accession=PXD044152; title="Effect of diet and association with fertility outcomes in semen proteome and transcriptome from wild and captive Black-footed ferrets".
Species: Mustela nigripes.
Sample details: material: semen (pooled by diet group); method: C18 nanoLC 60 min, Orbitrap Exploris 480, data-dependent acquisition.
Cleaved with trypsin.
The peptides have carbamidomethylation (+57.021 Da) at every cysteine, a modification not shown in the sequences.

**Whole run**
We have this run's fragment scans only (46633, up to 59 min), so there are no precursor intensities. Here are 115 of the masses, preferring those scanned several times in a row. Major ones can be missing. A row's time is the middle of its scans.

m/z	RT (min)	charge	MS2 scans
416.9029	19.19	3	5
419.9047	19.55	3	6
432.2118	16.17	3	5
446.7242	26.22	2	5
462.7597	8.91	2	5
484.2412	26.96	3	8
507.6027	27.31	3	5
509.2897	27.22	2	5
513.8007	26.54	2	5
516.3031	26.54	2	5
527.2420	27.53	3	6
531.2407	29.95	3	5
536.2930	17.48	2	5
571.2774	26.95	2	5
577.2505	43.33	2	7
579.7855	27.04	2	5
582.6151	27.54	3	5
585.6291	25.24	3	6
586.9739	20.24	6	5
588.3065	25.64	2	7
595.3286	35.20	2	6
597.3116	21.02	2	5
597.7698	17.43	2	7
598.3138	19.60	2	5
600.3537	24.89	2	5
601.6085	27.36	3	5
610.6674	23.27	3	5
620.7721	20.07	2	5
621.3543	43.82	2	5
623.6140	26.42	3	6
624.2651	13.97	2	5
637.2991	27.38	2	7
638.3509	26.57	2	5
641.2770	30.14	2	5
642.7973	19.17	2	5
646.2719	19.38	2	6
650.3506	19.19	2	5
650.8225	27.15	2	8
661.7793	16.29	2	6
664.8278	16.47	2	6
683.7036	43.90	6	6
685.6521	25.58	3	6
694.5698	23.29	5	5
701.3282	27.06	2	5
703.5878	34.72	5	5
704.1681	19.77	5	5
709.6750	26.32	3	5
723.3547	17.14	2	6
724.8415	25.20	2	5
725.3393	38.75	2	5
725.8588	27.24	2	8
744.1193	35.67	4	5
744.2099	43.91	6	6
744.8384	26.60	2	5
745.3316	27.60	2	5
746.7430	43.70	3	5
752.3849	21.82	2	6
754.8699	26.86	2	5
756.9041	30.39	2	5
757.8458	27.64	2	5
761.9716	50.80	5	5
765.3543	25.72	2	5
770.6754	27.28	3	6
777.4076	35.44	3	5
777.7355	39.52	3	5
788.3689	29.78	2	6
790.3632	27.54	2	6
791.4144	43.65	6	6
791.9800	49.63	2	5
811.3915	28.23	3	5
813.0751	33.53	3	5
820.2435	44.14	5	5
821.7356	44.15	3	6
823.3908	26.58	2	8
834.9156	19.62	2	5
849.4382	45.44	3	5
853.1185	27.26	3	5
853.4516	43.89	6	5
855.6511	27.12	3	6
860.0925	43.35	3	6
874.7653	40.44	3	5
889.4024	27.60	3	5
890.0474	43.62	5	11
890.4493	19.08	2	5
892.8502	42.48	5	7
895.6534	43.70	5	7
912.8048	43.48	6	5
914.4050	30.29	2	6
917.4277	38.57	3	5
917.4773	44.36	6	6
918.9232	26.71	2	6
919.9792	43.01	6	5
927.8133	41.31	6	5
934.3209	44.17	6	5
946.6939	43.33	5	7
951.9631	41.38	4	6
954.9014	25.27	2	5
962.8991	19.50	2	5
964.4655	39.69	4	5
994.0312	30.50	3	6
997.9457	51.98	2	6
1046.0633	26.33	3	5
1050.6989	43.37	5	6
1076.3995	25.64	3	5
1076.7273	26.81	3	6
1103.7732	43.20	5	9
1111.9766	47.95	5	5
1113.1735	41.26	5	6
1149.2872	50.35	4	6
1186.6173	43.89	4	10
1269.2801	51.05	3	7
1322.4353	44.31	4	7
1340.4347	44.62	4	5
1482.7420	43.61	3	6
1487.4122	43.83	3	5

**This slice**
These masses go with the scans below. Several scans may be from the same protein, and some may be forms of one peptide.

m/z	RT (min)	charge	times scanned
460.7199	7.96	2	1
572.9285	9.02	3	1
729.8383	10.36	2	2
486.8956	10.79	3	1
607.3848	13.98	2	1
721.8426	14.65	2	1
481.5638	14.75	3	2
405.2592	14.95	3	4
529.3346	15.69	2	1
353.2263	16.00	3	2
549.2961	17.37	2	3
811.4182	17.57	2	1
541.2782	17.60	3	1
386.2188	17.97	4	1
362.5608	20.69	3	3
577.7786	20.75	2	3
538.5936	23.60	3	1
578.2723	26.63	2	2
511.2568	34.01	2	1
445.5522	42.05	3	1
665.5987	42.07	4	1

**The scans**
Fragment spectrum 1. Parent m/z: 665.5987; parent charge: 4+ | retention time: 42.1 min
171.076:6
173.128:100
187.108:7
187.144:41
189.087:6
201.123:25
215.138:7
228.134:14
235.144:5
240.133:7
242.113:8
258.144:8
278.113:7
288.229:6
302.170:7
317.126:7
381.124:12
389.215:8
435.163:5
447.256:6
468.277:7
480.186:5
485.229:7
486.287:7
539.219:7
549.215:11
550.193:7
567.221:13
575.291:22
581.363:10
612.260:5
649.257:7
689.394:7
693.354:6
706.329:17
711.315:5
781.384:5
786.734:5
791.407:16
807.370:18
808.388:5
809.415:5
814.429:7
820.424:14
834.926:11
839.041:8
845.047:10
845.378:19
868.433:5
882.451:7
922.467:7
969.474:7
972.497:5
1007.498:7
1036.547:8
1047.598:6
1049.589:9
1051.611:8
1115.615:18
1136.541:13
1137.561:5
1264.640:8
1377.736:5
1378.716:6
Fragment ions: 171.076 int(TS-H2O); 173.128 a2; 187.108 int(VS); 187.144 int(LT-CO); 189.087 int(TS); 201.123 b2; 215.138 int(LT); 258.144 y2-NH3; 302.170 b3; 389.215 y3; 575.291 y4; 706.329 y5; 786.734 y20(3+); 807.370 y6; 814.429 y13(2+); 820.424 y21(3+); 922.467 y15(2+); 1007.498 y8; 1136.541 y9; 1264.640 y10; 1377.736 y11; 1378.716 b13-NH3
Likeliest peptide: SLTSAEKVSEHILKESLTMWNQK (0.99)
Protein: A-kinase anchor protein 4 (AKAP4, A0A8U0MUB6, Mustela putorius)

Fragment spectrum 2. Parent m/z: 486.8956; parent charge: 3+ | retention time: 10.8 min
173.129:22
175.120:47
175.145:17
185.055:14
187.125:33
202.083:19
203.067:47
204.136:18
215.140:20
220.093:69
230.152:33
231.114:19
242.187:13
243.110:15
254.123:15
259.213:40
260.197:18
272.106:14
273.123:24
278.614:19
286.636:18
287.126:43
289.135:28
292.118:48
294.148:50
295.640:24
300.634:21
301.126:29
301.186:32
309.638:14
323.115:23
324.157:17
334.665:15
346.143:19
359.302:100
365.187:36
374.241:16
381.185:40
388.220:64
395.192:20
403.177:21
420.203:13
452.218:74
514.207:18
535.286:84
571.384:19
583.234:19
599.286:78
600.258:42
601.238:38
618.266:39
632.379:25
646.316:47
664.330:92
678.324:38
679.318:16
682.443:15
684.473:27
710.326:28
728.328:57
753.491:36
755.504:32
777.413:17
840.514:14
Fragment ions: 230.152 y2-CH4SO; 272.106 b2-NH3; 289.135 b2; 294.148 y2; 300.634 b5-H2O(2+); 301.126 b5-NH3(2+); 301.186 y3-CH4SO; 309.638 b5(2+); 365.187 y3; 388.220 y4-CH4SO; 403.177 b3; 452.218 y4; 514.207 b4-NH3; 535.286 y5-CH4SO; 599.286 y5; 600.258 b5-H2O; 601.238 b5-NH3; 618.266 b5; 664.330 y6-CH4SO; 710.326 y6-H2O; 728.328 y6; 777.413 y7-CH4SO
Likeliest peptide: CKNQSLEFSAM(ox)K (0.99)
Protein: A-kinase anchor protein 4 (AKAP4, A0A8U0MUB6, Mustela putorius)

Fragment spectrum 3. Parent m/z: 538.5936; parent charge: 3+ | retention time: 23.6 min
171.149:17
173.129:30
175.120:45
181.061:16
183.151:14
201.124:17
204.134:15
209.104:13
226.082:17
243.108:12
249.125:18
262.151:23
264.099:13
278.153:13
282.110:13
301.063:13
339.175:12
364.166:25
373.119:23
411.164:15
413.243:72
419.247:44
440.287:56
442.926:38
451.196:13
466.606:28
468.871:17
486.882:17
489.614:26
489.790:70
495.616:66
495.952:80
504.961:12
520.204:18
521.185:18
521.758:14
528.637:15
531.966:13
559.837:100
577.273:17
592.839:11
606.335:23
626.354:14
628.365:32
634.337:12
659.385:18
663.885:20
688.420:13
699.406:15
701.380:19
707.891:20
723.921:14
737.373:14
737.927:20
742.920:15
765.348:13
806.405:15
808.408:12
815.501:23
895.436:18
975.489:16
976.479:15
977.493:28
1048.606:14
Fragment ions: 226.082 b2-NH3; 243.108 b2; 278.153 y2; 521.758 y9(2+); 577.273 y10-H2O(2+); 606.335 y5; 737.373 y6; 808.408 y7; 895.436 y8
Likeliest peptide: NQSLEFSAMKAEMK (0.90)
Protein: A-kinase anchor protein 4 (AKAP4, A0A8U0MUB6, Mustela putorius)

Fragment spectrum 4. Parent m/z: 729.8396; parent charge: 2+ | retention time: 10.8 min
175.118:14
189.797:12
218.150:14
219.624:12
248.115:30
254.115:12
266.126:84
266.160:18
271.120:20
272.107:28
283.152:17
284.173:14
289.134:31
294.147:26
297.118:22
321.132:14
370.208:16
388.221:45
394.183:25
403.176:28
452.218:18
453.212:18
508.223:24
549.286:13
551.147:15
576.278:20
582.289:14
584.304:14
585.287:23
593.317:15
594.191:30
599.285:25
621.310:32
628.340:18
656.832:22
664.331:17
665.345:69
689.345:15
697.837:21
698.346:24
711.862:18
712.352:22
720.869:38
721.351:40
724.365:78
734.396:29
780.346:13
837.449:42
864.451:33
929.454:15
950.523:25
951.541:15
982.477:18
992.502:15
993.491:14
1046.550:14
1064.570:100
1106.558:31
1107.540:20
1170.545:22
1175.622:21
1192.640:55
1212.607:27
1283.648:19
Same neutral mass as scan 2, at another charge and at about the same time. Recurring here: scan 2's b2, b3, y2, y4 and y5.
Fragment ions: 271.120 b2-H2O; 272.107 b2-NH3; 289.134 b2; 294.147 y2; 388.221 y4-CH4SO; 403.176 b3; 452.218 y4; 599.285 y5; 664.331 y6-CH4SO; 697.837 p-CH4SO(2+); 864.451 y8-CH4SO; 992.502 y9-CH4SO; 1170.545 y10
Likeliest peptide: CKNQSLEFSAM(ox)K (0.90)
Protein: A-kinase anchor protein 4 (AKAP4, A0A8U0MUB6, Mustela putorius)

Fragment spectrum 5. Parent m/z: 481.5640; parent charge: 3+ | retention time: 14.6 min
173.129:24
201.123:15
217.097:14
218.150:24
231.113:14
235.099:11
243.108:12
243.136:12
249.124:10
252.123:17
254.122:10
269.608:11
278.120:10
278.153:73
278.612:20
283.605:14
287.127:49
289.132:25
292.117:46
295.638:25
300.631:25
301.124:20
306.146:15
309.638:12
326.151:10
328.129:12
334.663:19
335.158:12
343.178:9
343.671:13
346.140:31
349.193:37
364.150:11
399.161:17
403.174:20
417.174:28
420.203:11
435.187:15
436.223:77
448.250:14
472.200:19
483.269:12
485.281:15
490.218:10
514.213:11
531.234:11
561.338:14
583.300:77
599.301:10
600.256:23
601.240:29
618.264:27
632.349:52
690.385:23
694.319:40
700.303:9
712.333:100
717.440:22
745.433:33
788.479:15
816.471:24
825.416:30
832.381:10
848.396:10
Relative to scan 4, this peptide measures about 15.99 Da lighter. Shared peaks include that scan's b2 and b3. Shifted by that mass: that scan's y2 to 278.153, y4 to 436.223.
Fragment ions: 173.129 int(SL-CO); 201.123 int(SL); 243.108 int(NQ); 243.136 int(LE); 278.153 y2; 289.132 b2; 300.631 b5-H2O(2+); 301.124 b5-NH3(2+); 306.146 int(FSA); 309.638 b5(2+); 346.140 int(EFS-H2O); 349.193 y3; 364.150 int(EFS); 403.174 b3; 435.187 int(EFSA); 436.223 y4; 514.213 b4-NH3; 531.234 b4; 600.256 b5-H2O; 601.240 b5-NH3; 618.264 b5; 694.319 y6-H2O; 712.333 y6; 825.416 y7
Likeliest peptide: CKNQSLEFSAMK (0.99)
Protein: A-kinase anchor protein 4 (AKAP4, A0A8U0MUB6, Mustela putorius)

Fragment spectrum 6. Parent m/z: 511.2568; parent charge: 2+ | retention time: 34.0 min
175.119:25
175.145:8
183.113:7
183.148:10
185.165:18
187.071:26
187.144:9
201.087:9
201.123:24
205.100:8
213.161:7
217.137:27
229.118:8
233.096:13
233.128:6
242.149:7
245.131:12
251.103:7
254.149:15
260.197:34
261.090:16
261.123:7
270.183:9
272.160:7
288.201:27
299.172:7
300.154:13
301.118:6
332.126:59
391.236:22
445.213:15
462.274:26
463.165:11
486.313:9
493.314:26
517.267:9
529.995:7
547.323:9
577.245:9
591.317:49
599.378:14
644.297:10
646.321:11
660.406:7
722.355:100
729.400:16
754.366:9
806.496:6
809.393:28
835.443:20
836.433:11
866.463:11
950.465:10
Fragment ions: 187.071 b2; 260.197 y2; 272.160 a3; 300.154 b3; 332.126 int(MEA); 391.236 y3; 445.213 int(IMEA); 462.274 y4; 463.165 int(MEAM); 591.317 y5; 722.355 y6; 835.443 y7; 950.465 y8
Likeliest peptide: ADIMEAMLK (0.99)
Protein: A-kinase anchor protein 4 (AKAP4, A0A8U0MUB6, Mustela putorius)

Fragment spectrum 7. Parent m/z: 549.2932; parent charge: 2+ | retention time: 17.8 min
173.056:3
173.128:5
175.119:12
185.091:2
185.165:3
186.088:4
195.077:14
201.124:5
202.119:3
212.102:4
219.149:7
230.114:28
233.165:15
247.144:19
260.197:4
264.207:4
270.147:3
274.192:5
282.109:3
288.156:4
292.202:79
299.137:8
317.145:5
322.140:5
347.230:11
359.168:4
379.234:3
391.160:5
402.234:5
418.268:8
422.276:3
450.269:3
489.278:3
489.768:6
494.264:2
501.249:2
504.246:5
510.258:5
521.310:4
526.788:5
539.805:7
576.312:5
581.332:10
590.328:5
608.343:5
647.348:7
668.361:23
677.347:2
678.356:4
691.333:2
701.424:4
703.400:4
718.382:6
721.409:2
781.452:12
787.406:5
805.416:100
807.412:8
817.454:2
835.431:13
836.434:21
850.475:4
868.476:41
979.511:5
Fragment ions: 202.119 a2; 212.102 b2-H2O; 230.114 b2; 260.197 y2; 270.147 int(SLS-H2O); 288.156 int(SLS); 299.137 b3-H2O; 317.145 b3; 322.140 int(SYA); 347.230 y3; 418.268 y4; 489.768 y9-H2O(2+); 581.332 y5; 668.361 y6; 781.452 y7; 850.475 y8-H2O; 868.476 y8; 979.511 y9-NH3
Likeliest peptide: TQSLSYASLK (0.99)
Protein: A-kinase anchor protein 4 (AKAP4, A0A8U0MUB6, Mustela putorius)

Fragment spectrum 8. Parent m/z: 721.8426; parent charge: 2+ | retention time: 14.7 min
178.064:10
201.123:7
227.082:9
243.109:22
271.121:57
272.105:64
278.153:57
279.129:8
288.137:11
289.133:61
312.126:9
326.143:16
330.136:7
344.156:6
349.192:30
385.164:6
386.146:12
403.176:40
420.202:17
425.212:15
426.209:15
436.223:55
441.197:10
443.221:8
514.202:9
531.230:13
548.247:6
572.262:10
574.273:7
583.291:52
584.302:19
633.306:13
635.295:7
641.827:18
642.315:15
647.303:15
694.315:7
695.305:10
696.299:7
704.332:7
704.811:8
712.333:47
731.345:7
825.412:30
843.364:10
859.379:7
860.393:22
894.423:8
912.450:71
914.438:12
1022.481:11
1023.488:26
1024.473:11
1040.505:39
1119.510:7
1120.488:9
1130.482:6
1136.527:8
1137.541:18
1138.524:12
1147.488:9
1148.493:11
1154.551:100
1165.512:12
Same neutral mass as scan 5, at another charge and at about the same time. The peaks in common include that scan's b2, b3, b4, y2, y3, y4, y6 and y7.
Fragment ions: 201.123 int(SL); 243.109 int(NQ); 271.121 b2-H2O; 272.105 b2-NH3; 278.153 y2; 289.133 b2; 349.192 y3; 385.164 b3-H2O; 386.146 b3-NH3; 403.176 b3; 436.223 y4; 443.221 int(NQSL); 531.230 b4; 583.291 y5; 641.827 y11(2+); 695.305 y6-NH3; 712.333 y6; 731.345 b6; 825.412 y7; 843.364 b7-NH3; 860.393 b7; 912.450 y8; 1023.488 y9-NH3; 1040.505 y9; 1154.551 y10
Likeliest peptide: CKNQSLEFSAMK (0.99)
Protein: A-kinase anchor protein 4 (AKAP4, A0A8U0MUB6, Mustela putorius)

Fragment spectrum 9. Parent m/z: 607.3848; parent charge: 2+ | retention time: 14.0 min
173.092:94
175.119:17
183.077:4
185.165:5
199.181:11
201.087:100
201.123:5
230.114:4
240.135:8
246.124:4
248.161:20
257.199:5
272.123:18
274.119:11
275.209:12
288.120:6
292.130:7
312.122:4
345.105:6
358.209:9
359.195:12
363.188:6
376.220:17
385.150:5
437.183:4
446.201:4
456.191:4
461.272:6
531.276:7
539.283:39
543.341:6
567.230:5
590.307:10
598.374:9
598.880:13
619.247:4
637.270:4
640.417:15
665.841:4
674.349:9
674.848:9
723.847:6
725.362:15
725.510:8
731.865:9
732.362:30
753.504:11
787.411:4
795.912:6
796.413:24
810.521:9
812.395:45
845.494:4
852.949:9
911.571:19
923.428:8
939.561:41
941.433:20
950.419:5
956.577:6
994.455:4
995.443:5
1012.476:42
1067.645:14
Fragment ions: 257.199 y2-H2O; 275.209 y2; 461.272 y4; 598.374 p-H2O(2+); 598.880 p-NH3(2+); 640.417 b6; 753.504 b7; 810.521 b8; 845.494 y8; 911.571 a9; 939.561 b9; 1067.645 b10
Likeliest peptide: RLVSALLGEKK (0.99)
Protein: A-kinase anchor protein 4 (AKAP4, A0A8U0MUB6, Mustela putorius)
Likely also present: AEAESWYQTK [z=2] - 201.087 b2; 248.161 y2; 272.123 b3; 376.220 y3; 539.283 y4; 725.362 y5; 812.395 y6; 941.433 y7; 1012.476 y8

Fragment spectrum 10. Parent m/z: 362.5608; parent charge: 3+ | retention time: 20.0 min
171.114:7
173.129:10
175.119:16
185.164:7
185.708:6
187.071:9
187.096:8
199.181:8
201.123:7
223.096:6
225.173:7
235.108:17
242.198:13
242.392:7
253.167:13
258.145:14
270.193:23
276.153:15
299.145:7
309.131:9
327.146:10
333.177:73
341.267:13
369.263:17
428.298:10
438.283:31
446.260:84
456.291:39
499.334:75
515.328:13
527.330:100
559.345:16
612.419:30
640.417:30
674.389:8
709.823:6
Fragment ions: 171.114 int(LG); 187.071 int(GE); 242.198 a2; 253.167 b2-NH3; 258.145 y2-H2O; 270.193 b2; 276.153 y2; 333.177 y3; 341.267 a3; 369.263 b3; 428.298 a4; 438.283 b4-H2O; 446.260 y4; 456.291 b4; 499.334 a5; 527.330 b5; 559.345 y5; 612.419 a6; 640.417 b6
Likeliest peptide: RLVSALLGEK (0.99)
Protein: A-kinase anchor protein 4 (AKAP4, A0A8U0MUB6, Mustela putorius)

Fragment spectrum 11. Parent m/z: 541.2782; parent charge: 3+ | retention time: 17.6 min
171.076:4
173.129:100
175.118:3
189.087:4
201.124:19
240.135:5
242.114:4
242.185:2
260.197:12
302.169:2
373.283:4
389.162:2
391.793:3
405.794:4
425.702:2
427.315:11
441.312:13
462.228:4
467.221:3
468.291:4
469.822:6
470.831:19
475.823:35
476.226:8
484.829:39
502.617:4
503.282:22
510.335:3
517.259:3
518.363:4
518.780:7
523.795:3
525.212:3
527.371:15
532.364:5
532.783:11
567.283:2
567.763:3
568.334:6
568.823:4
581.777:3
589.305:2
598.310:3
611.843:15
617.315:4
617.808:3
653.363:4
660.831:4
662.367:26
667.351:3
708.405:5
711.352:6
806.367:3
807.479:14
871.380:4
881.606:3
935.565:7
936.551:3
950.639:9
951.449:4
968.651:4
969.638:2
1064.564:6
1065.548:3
Fragment ions: 171.076 int(TS-H2O); 173.129 a2; 189.087 int(TS); 201.124 b2; 242.185 y2-H2O; 260.197 y2; 302.169 b3; 373.283 y3; 468.291 y8-H3PO4(2+); 510.335 y4; 568.334 y10-H3PO4(2+); 611.843 y11-H3PO4(2+); 617.315 y10(2+); 660.831 y11(2+); 662.367 y12-H3PO4(2+); 708.405 y6-H3PO4; 711.352 y12(2+); 806.367 y6; 807.479 y7-H3PO4; 935.565 y8-H3PO4
Likeliest peptide: SLTSAEKVS(ph)EHILK (0.99)
Protein: A-kinase anchor protein 4 (AKAP4, A0A8U0MUB6, Mustela putorius)

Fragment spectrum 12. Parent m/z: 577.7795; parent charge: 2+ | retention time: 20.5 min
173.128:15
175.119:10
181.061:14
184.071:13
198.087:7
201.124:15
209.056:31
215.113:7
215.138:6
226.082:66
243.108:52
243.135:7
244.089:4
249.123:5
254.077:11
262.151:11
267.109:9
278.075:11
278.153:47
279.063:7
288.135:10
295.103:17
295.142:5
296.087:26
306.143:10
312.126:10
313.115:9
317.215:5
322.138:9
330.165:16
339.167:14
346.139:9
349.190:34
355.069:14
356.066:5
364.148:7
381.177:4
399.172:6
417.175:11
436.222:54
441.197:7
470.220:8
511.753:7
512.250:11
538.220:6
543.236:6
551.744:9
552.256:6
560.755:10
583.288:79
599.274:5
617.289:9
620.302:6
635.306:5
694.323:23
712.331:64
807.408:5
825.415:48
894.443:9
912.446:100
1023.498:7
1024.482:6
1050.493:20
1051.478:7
Against scan 5, the neutral mass is about 288.13 Da lighter. The peaks in common include scan 5's y2, y3, y4, y6 and y7. Moved by the same mass: that scan's b4 to 243.108 (b2 here).
Fragment ions: 173.128 int(SL-CO); 201.124 int(SL); 215.113 a2; 215.138 int(LE-CO); 226.082 b2-NH3; 243.108 b2; 243.135 int(LE); 278.153 y2; 288.135 int(FSA-H2O); 306.143 int(FSA); 312.126 b3-H2O; 313.115 b3-NH3; 330.165 int(SLE); 346.139 int(EFS-H2O); 349.190 y3; 364.148 int(EFS); 436.222 y4; 511.753 y9-H2O(2+); 583.288 y5; 694.323 y6-H2O; 712.331 y6; 807.408 y7-H2O; 825.415 y7; 894.443 y8-H2O; 912.446 y8
Likeliest peptide: NQSLEFSAMK (0.99)
Protein: A-kinase anchor protein 4 (AKAP4, A0A8U0MUB6, Mustela putorius)

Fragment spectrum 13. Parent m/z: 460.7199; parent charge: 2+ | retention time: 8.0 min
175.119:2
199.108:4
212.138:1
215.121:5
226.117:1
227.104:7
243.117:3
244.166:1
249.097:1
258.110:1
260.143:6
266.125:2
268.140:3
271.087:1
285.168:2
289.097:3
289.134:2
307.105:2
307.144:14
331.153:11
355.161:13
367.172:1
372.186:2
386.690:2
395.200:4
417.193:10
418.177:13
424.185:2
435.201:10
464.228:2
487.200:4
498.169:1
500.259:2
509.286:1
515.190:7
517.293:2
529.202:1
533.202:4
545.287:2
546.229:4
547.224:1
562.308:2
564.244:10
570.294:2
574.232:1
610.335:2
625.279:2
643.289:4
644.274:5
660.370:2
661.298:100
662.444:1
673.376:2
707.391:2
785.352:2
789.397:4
Fragment ions: 199.108 int(PE-CO); 227.104 int(PE); 243.117 b2-NH3; 258.110 int(EQ); 260.143 b2; 289.097 int(QC); 289.134 y2-H2O; 307.144 y2; 331.153 y5(2+); 355.161 int(PEQ); 386.690 y6-NH3(2+); 395.200 y6(2+); 417.193 y3-H2O; 418.177 y3-NH3; 435.201 y3; 515.190 int(PEQC); 546.229 y4-H2O; 547.224 y4-NH3; 564.244 y4; 643.289 y5-H2O; 644.274 y5-NH3; 661.298 y5; 789.397 y6
Likeliest peptide: MKPEQCK (0.99)
Protein: A-kinase anchor protein 4 (AKAP4, A0A8U0MUB6, Mustela putorius)

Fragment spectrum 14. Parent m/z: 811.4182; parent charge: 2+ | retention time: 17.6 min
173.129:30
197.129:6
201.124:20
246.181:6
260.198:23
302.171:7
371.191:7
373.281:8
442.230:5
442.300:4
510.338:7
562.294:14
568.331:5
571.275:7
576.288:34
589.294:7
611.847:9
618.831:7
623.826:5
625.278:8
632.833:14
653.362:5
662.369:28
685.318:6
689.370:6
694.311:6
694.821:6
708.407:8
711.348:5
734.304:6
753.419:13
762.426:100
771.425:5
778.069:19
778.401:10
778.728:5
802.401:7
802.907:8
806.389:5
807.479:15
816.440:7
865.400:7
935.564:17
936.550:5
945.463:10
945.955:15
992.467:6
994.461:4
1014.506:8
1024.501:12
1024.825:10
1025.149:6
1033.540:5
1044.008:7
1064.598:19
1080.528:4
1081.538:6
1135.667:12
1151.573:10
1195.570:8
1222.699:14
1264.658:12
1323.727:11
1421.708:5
The same neutral mass as scan 11, in a different charge state and at about the same time. Recurring here: scan 11's b2, b3, y2, y3, y4 and y12(2+).
Fragment ions: 173.129 a2; 201.124 b2; 260.198 y2; 302.171 b3; 371.191 b4-H2O; 373.281 y3; 442.230 b5-H2O; 510.338 y4; 568.331 y10-H3PO4(2+); 571.275 b6-H2O; 576.288 b11-H3PO4(2+); 589.294 b6; 611.847 y11-H3PO4(2+); 625.278 b11(2+); 632.833 b12-H3PO4(2+); 662.369 y12-H3PO4(2+); 689.370 b13-H3PO4(2+); 708.407 y6-H3PO4; 711.348 y12(2+); 762.426 p-H3PO4(2+); 802.401 p-H2O(2+); 802.907 p-NH3(2+); 806.389 y6; 807.479 y7-H3PO4; 816.440 b8; 935.564 y8-H3PO4; 1014.506 b10-H3PO4; 1033.540 y8; 1064.598 y9-H3PO4; 1135.667 y10-H3PO4; 1151.573 b11-H3PO4; 1222.699 y11-H3PO4; 1264.658 b12-H3PO4; 1323.727 y12-H3PO4; 1421.708 y12
Likeliest peptide: SLTSAEKVS(ph)EHILK (0.90)
Protein: A-kinase anchor protein 4 (AKAP4, A0A8U0MUB6, Mustela putorius)

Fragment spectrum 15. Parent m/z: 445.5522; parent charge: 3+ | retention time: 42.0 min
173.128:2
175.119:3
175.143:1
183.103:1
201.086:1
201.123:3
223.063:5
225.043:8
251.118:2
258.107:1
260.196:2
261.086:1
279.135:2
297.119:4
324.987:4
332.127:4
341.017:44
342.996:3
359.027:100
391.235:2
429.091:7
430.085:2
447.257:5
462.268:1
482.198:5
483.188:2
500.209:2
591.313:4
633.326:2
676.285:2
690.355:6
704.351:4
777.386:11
Against scan 6, the neutral mass is about 313.14 Da heavier. Shared peaks include that scan's y2, y3, y4 and y5. Shifted by that mass: scan 6's b2 to 500.209 (b5 here).
Fragment ions: 260.196 y2; 297.119 b3-NH3; 391.235 y3; 462.268 y4; 482.198 b5-H2O; 483.188 b5-NH3; 500.209 b5; 591.313 y5; 704.351 y6-H2O
Likeliest peptide: QNAADIMEAMLK (0.90)
Protein: A-kinase anchor protein 4 (AKAP4, A0A8U0MUB6, Mustela putorius)

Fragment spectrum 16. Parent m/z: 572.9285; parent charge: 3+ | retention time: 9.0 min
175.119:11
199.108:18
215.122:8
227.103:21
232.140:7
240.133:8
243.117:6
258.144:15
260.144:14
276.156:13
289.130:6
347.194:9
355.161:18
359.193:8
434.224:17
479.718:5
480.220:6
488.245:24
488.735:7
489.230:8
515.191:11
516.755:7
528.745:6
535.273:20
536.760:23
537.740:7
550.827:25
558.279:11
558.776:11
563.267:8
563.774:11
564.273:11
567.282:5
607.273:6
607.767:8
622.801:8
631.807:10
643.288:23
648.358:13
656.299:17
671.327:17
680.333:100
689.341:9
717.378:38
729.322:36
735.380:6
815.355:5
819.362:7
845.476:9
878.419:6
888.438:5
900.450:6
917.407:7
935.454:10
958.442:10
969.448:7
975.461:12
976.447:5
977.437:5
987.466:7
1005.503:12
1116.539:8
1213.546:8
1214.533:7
Fragment ions: 199.108 int(PE-CO); 227.103 int(PE); 243.117 b2-NH3; 258.144 y2-H2O; 260.144 b2; 276.156 y2; 347.194 y3; 355.161 int(PEQ); 359.193 y7-H3PO4(2+); 434.224 y4; 515.191 int(PEQC); 535.273 y5; 567.282 y10-H3PO4(2+); 607.273 y10-H2O(2+); 607.767 y10-NH3(2+); 631.807 y11-H3PO4(2+); 643.288 int(PEQCK); 648.358 y6; 680.333 y12-H3PO4(2+); 717.378 y7-H3PO4; 729.322 y12(2+); 815.355 y7; 845.476 y8-H3PO4; 1005.503 y9-H3PO4
Likeliest peptide: MKPEQCKS(ph)LTSAEK (0.99)
Protein: A-kinase anchor protein 4 (AKAP4, A0A8U0MUB6, Mustela putorius)

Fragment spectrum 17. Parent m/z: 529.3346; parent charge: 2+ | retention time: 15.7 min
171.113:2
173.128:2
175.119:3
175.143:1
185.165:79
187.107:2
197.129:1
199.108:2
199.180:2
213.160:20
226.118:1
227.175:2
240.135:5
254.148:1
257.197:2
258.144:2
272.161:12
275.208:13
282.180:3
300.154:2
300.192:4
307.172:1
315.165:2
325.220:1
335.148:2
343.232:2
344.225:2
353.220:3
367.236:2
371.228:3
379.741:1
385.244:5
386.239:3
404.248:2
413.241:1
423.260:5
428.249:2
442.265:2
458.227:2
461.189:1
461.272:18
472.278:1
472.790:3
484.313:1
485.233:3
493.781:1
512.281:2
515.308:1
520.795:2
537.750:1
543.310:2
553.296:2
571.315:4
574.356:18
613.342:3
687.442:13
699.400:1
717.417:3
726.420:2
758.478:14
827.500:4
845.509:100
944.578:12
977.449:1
Relative to scan 9, this peptide measures about 156.10 Da lighter. The peaks in common include scan 9's y2, y4 and y8. Moved by the same mass: that scan's b6 to 484.313 (b5 here).
Fragment ions: 171.113 int(LG); 185.165 a2; 187.107 int(VS); 199.180 int(LL-CO); 213.160 b2; 227.175 int(LL); 240.135 int(EK-H2O); 254.148 int(SAL-H2O); 257.197 y2-H2O; 258.144 int(EK); 272.161 int(SAL); 275.208 y2; 282.180 b3-H2O; 300.154 int(LGE); 300.192 b3; 315.165 int(GEK); 343.232 a4; 344.225 y6(2+); 353.220 b4-H2O; 371.228 b4; 379.741 y7(2+); 385.244 int(SALL); 386.239 y3-H2O; 404.248 y3; 413.241 int(LLGE); 423.260 y8(2+); 428.249 int(LGEK); 461.272 y4; 472.790 y9(2+); 484.313 b5; 574.356 y5; 687.442 y6; 758.478 y7; 827.500 y8-H2O; 845.509 y8; 944.578 y9
Likeliest peptide: LVSALLGEKK (0.99)
Protein: A-kinase anchor protein 4 (AKAP4, A0A8U0MUB6, Mustela putorius)

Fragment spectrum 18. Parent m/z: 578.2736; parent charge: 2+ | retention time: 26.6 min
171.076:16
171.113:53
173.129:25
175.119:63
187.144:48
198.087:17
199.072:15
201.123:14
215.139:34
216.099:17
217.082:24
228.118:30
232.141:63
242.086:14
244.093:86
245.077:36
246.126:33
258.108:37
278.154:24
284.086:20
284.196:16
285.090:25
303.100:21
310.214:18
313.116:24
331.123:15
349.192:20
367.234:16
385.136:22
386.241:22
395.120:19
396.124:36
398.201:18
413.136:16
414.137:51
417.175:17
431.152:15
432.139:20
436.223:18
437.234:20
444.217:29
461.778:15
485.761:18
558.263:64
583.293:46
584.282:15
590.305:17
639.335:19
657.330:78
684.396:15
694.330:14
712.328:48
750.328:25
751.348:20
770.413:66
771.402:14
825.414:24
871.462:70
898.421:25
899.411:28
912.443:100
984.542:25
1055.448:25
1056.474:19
Compared with scan 12, this peptide measures about 0.99 Da heavier. The peaks in common include scan 12's y2, y3, y4, y5, y6, y7 and y8. Moved by the same mass: that scan's b2 to 244.093.
Fragment ions: 216.099 a2; 244.093 b2; 278.154 y2; 313.116 b3-H2O; 331.123 b3; 349.192 y3; 436.223 y4; 444.217 b4; 583.293 y5; 694.330 y6-H2O; 712.328 y6; 825.414 y7; 912.443 y8
Likeliest peptide: N(deam)QSLEFSAMK (0.80); alternatively NQ(deam)SLEFSAMK (0.15)
The peaks do not settle the modification site.
Protein: A-kinase anchor protein 4 (AKAP4, A0A8U0MUB6, Mustela putorius)

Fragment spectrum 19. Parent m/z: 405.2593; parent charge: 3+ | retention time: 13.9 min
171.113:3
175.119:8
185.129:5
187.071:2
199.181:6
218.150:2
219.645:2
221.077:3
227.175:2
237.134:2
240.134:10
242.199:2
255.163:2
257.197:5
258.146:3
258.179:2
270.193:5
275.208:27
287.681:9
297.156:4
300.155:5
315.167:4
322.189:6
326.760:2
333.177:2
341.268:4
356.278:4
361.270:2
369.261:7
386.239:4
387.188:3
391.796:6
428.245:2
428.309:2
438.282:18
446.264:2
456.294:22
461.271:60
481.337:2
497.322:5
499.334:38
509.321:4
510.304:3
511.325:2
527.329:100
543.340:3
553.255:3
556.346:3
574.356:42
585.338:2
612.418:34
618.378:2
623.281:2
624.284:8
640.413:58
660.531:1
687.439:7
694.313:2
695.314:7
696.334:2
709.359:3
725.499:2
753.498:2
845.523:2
The same neutral mass as scan 9, in a different charge state and at about the same time. The peaks in common include that scan's b6, b7, y2 and y4.
Fragment ions: 171.113 int(LG); 185.129 int(AL); 187.071 int(GE); 199.181 int(LL-CO); 219.645 b4-H2O(2+); 227.175 int(LL); 240.134 int(EK-H2O); 242.199 a2; 255.163 b5-H2O(2+); 257.197 y2-H2O; 258.146 int(EK); 258.179 y2-NH3; 270.193 b2; 275.208 y2; 287.681 y5(2+); 297.156 int(GEK-H2O); 300.155 int(LGE); 315.167 int(GEK); 341.268 a3; 369.261 b3; 386.239 y3-H2O; 438.282 b4-H2O; 456.294 b4; 461.271 y4; 499.334 a5; 509.321 b5-H2O; 510.304 b5-NH3; 527.329 b5; 556.346 y5-H2O; 574.356 y5; 612.418 a6; 640.413 b6; 687.439 y6; 725.499 a7; 753.498 b7
Likeliest peptide: RLVSALLGEKK (0.99)
Protein: A-kinase anchor protein 4 (AKAP4, A0A8U0MUB6, Mustela putorius)

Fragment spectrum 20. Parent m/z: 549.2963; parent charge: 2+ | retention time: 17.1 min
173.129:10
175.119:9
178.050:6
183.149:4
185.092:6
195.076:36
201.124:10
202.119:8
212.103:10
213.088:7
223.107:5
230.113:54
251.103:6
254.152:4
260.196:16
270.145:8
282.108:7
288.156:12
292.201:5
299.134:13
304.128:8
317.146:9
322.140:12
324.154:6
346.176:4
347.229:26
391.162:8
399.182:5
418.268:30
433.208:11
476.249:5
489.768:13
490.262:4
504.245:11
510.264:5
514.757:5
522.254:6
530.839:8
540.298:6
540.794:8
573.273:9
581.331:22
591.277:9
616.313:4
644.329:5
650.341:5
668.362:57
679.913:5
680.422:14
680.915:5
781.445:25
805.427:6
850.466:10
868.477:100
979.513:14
Same precursor as scan 7. Recurring here: that scan's b3, y2, y3, y4, y5, y6, y7 and y8.
Fragment ions: 173.129 int(SL-CO); 201.124 int(SL); 202.119 a2; 212.103 b2-H2O; 213.088 b2-NH3; 223.107 int(SY-CO); 230.113 b2; 251.103 int(SY); 260.196 y2; 270.145 int(SLS-H2O); 288.156 int(SLS); 299.134 b3-H2O; 304.128 int(SYA-H2O); 317.146 b3; 322.140 int(SYA); 347.229 y3; 418.268 y4; 489.768 y9-H2O(2+); 490.262 y9-NH3(2+); 581.331 y5; 668.362 y6; 781.445 y7; 850.466 y8-H2O; 868.477 y8; 979.513 y9-NH3
Likeliest peptide: TQSLSYASLK (0.99)
Protein: A-kinase anchor protein 4 (AKAP4, A0A8U0MUB6, Mustela putorius)

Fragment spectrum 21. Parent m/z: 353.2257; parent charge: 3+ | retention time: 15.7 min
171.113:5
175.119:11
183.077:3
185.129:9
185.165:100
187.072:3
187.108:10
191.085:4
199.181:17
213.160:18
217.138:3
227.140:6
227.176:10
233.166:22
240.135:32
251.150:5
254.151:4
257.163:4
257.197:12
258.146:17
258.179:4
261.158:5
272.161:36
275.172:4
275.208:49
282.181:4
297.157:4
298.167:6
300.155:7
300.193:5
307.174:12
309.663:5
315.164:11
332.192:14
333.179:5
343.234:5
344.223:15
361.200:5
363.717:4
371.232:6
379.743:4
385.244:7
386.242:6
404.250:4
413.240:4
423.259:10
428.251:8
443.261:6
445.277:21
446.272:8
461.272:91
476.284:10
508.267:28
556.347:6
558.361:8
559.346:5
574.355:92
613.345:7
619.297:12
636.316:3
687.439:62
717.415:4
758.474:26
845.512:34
Same neutral mass as scan 17, in a different charge state and at about the same time. Shared peaks include that scan's y4, y5, y6, y6(2+), y7, y7(2+), y8 and y8(2+).
Fragment ions: 171.113 int(LG); 185.129 int(AL); 185.165 a2; 187.072 int(GE); 187.108 int(VS); 199.181 int(LL-CO); 213.160 b2; 227.176 int(LL); 240.135 int(EK-H2O); 254.151 int(SAL-H2O); 257.197 y2-H2O; 258.146 int(EK); 258.179 y2-NH3; 272.161 int(SAL); 275.208 y2; 282.181 b3-H2O; 297.157 int(GEK-H2O); 300.155 int(LGE); 300.193 b3; 315.164 int(GEK); 343.234 a4; 344.223 y6(2+); 371.232 b4; 379.743 y7(2+); 385.244 int(SALL); 386.242 y3-H2O; 404.250 y3; 413.240 int(LLGE); 423.259 y8(2+); 428.251 int(LGEK); 443.261 y4-H2O; 461.272 y4; 556.347 y5-H2O; 574.355 y5; 687.439 y6; 758.474 y7; 845.512 y8
Likeliest peptide: LVSALLGEKK (0.99)
Protein: A-kinase anchor protein 4 (AKAP4, A0A8U0MUB6, Mustela putorius)

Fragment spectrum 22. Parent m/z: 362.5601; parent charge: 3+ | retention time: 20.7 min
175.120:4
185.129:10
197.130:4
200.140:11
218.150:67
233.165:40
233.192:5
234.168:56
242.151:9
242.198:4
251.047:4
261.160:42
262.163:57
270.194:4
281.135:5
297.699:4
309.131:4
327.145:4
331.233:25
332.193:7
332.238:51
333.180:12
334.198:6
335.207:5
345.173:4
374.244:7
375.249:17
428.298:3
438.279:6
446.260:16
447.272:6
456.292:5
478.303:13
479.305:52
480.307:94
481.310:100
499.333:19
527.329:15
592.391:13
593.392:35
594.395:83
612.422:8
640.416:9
Same precursor as scan 10. Recurring here: that scan's b2, b4, b5, b6, y3 and y4.
Fragment ions: 242.198 a2; 270.194 b2; 333.180 y3; 428.298 a4; 438.279 b4-H2O; 446.260 y4; 456.292 b4; 499.333 a5; 527.329 b5; 612.422 a6; 640.416 b6
Likeliest peptide: RLVSALLGEK (0.90)
Protein: A-kinase anchor protein 4 (AKAP4, A0A8U0MUB6, Mustela putorius)

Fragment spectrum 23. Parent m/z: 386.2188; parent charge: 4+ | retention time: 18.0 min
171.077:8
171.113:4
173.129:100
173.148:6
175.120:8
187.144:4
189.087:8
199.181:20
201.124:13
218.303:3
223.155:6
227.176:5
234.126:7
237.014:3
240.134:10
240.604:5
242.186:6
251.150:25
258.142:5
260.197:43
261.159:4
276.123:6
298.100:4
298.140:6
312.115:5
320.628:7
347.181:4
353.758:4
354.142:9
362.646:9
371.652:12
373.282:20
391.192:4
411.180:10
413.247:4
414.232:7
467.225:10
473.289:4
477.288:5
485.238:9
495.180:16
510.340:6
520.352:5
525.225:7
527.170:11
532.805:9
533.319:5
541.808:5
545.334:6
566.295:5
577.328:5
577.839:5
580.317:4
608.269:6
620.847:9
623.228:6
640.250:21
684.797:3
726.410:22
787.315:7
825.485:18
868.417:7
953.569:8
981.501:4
Against scan 11, the neutral mass is about 79.97 Da lighter. Recurring here: that scan's b2, y2, y3 and y4. Moved by the same mass, divided by the ion's charge: scan 11's y6 to 726.410, y10(2+) to 577.328, y11(2+) to 620.847.
Fragment ions: 171.077 int(TS-H2O); 173.129 a2; 187.144 y3(2+); 189.087 int(TS); 199.181 int(IL-CO); 201.124 b2; 227.176 int(IL); 240.134 int(EK-H2O); 242.186 y2-H2O; 258.142 int(EK); 260.197 y2; 354.142 int(SEH); 373.282 y3; 413.247 y7(2+); 414.232 y11(3+); 467.225 int(SEHI); 477.288 y8(2+); 510.340 y4; 532.805 y9-H2O(2+); 541.808 y9(2+); 577.328 y10(2+); 620.847 y11(2+); 726.410 y6; 825.485 y7; 953.569 y8
Likeliest peptide: SLTSAEKVSEHILK (0.99)
Protein: A-kinase anchor protein 4 (AKAP4, A0A8U0MUB6, Mustela putorius)
Likely also present: IHCNDFLIK [z=3] - 251.150 b2; 411.180 b3; 520.352 y4; 525.225 b4; 640.250 b5; 787.315 b6

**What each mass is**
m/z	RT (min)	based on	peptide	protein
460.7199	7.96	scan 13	MKPEQCK	AKAP4
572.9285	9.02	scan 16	MKPEQCKS(ph)LTSAEK	AKAP4
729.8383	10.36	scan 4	CKNQSLEFSAM(ox)K	AKAP4
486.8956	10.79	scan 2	CKNQSLEFSAM(ox)K	AKAP4
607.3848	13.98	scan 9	RLVSALLGEKK	AKAP4
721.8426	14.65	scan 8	CKNQSLEFSAMK	AKAP4
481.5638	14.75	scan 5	CKNQSLEFSAMK	AKAP4
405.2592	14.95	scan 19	RLVSALLGEKK	AKAP4
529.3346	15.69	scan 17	LVSALLGEKK	AKAP4
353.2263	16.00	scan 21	LVSALLGEKK	AKAP4
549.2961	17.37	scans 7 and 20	TQSLSYASLK	AKAP4
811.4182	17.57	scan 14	SLTSAEKVS(ph)EHILK	AKAP4
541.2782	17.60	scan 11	SLTSAEKVS(ph)EHILK	AKAP4
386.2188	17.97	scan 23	SLTSAEKVSEHILK	AKAP4
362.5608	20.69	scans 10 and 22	RLVSALLGEK	AKAP4
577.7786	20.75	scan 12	NQSLEFSAMK	AKAP4
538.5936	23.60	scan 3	NQSLEFSAMKAEMK	AKAP4
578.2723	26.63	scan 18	N(deam)QSLEFSAMK (site uncertain)	AKAP4
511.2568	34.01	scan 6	ADIMEAMLK	AKAP4
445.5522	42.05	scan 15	QNAADIMEAMLK	AKAP4
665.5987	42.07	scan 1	SLTSAEKVSEHILKESLTMWNQK	AKAP4

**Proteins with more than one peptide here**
- Scans 1, 2, 3, 4, 5, 6, 7, 8, 9, 10, 11, 12, 13, 14, 15, 16, 17, 18, 19, 20, 21, 22 and 23: 13 peptides of A-kinase anchor protein 4 (AKAP4, A0A8U0MUB6, Mustela putorius). These scans cover residues 408-430, 434-443, 451-466 and 473-502 of its 847 residues.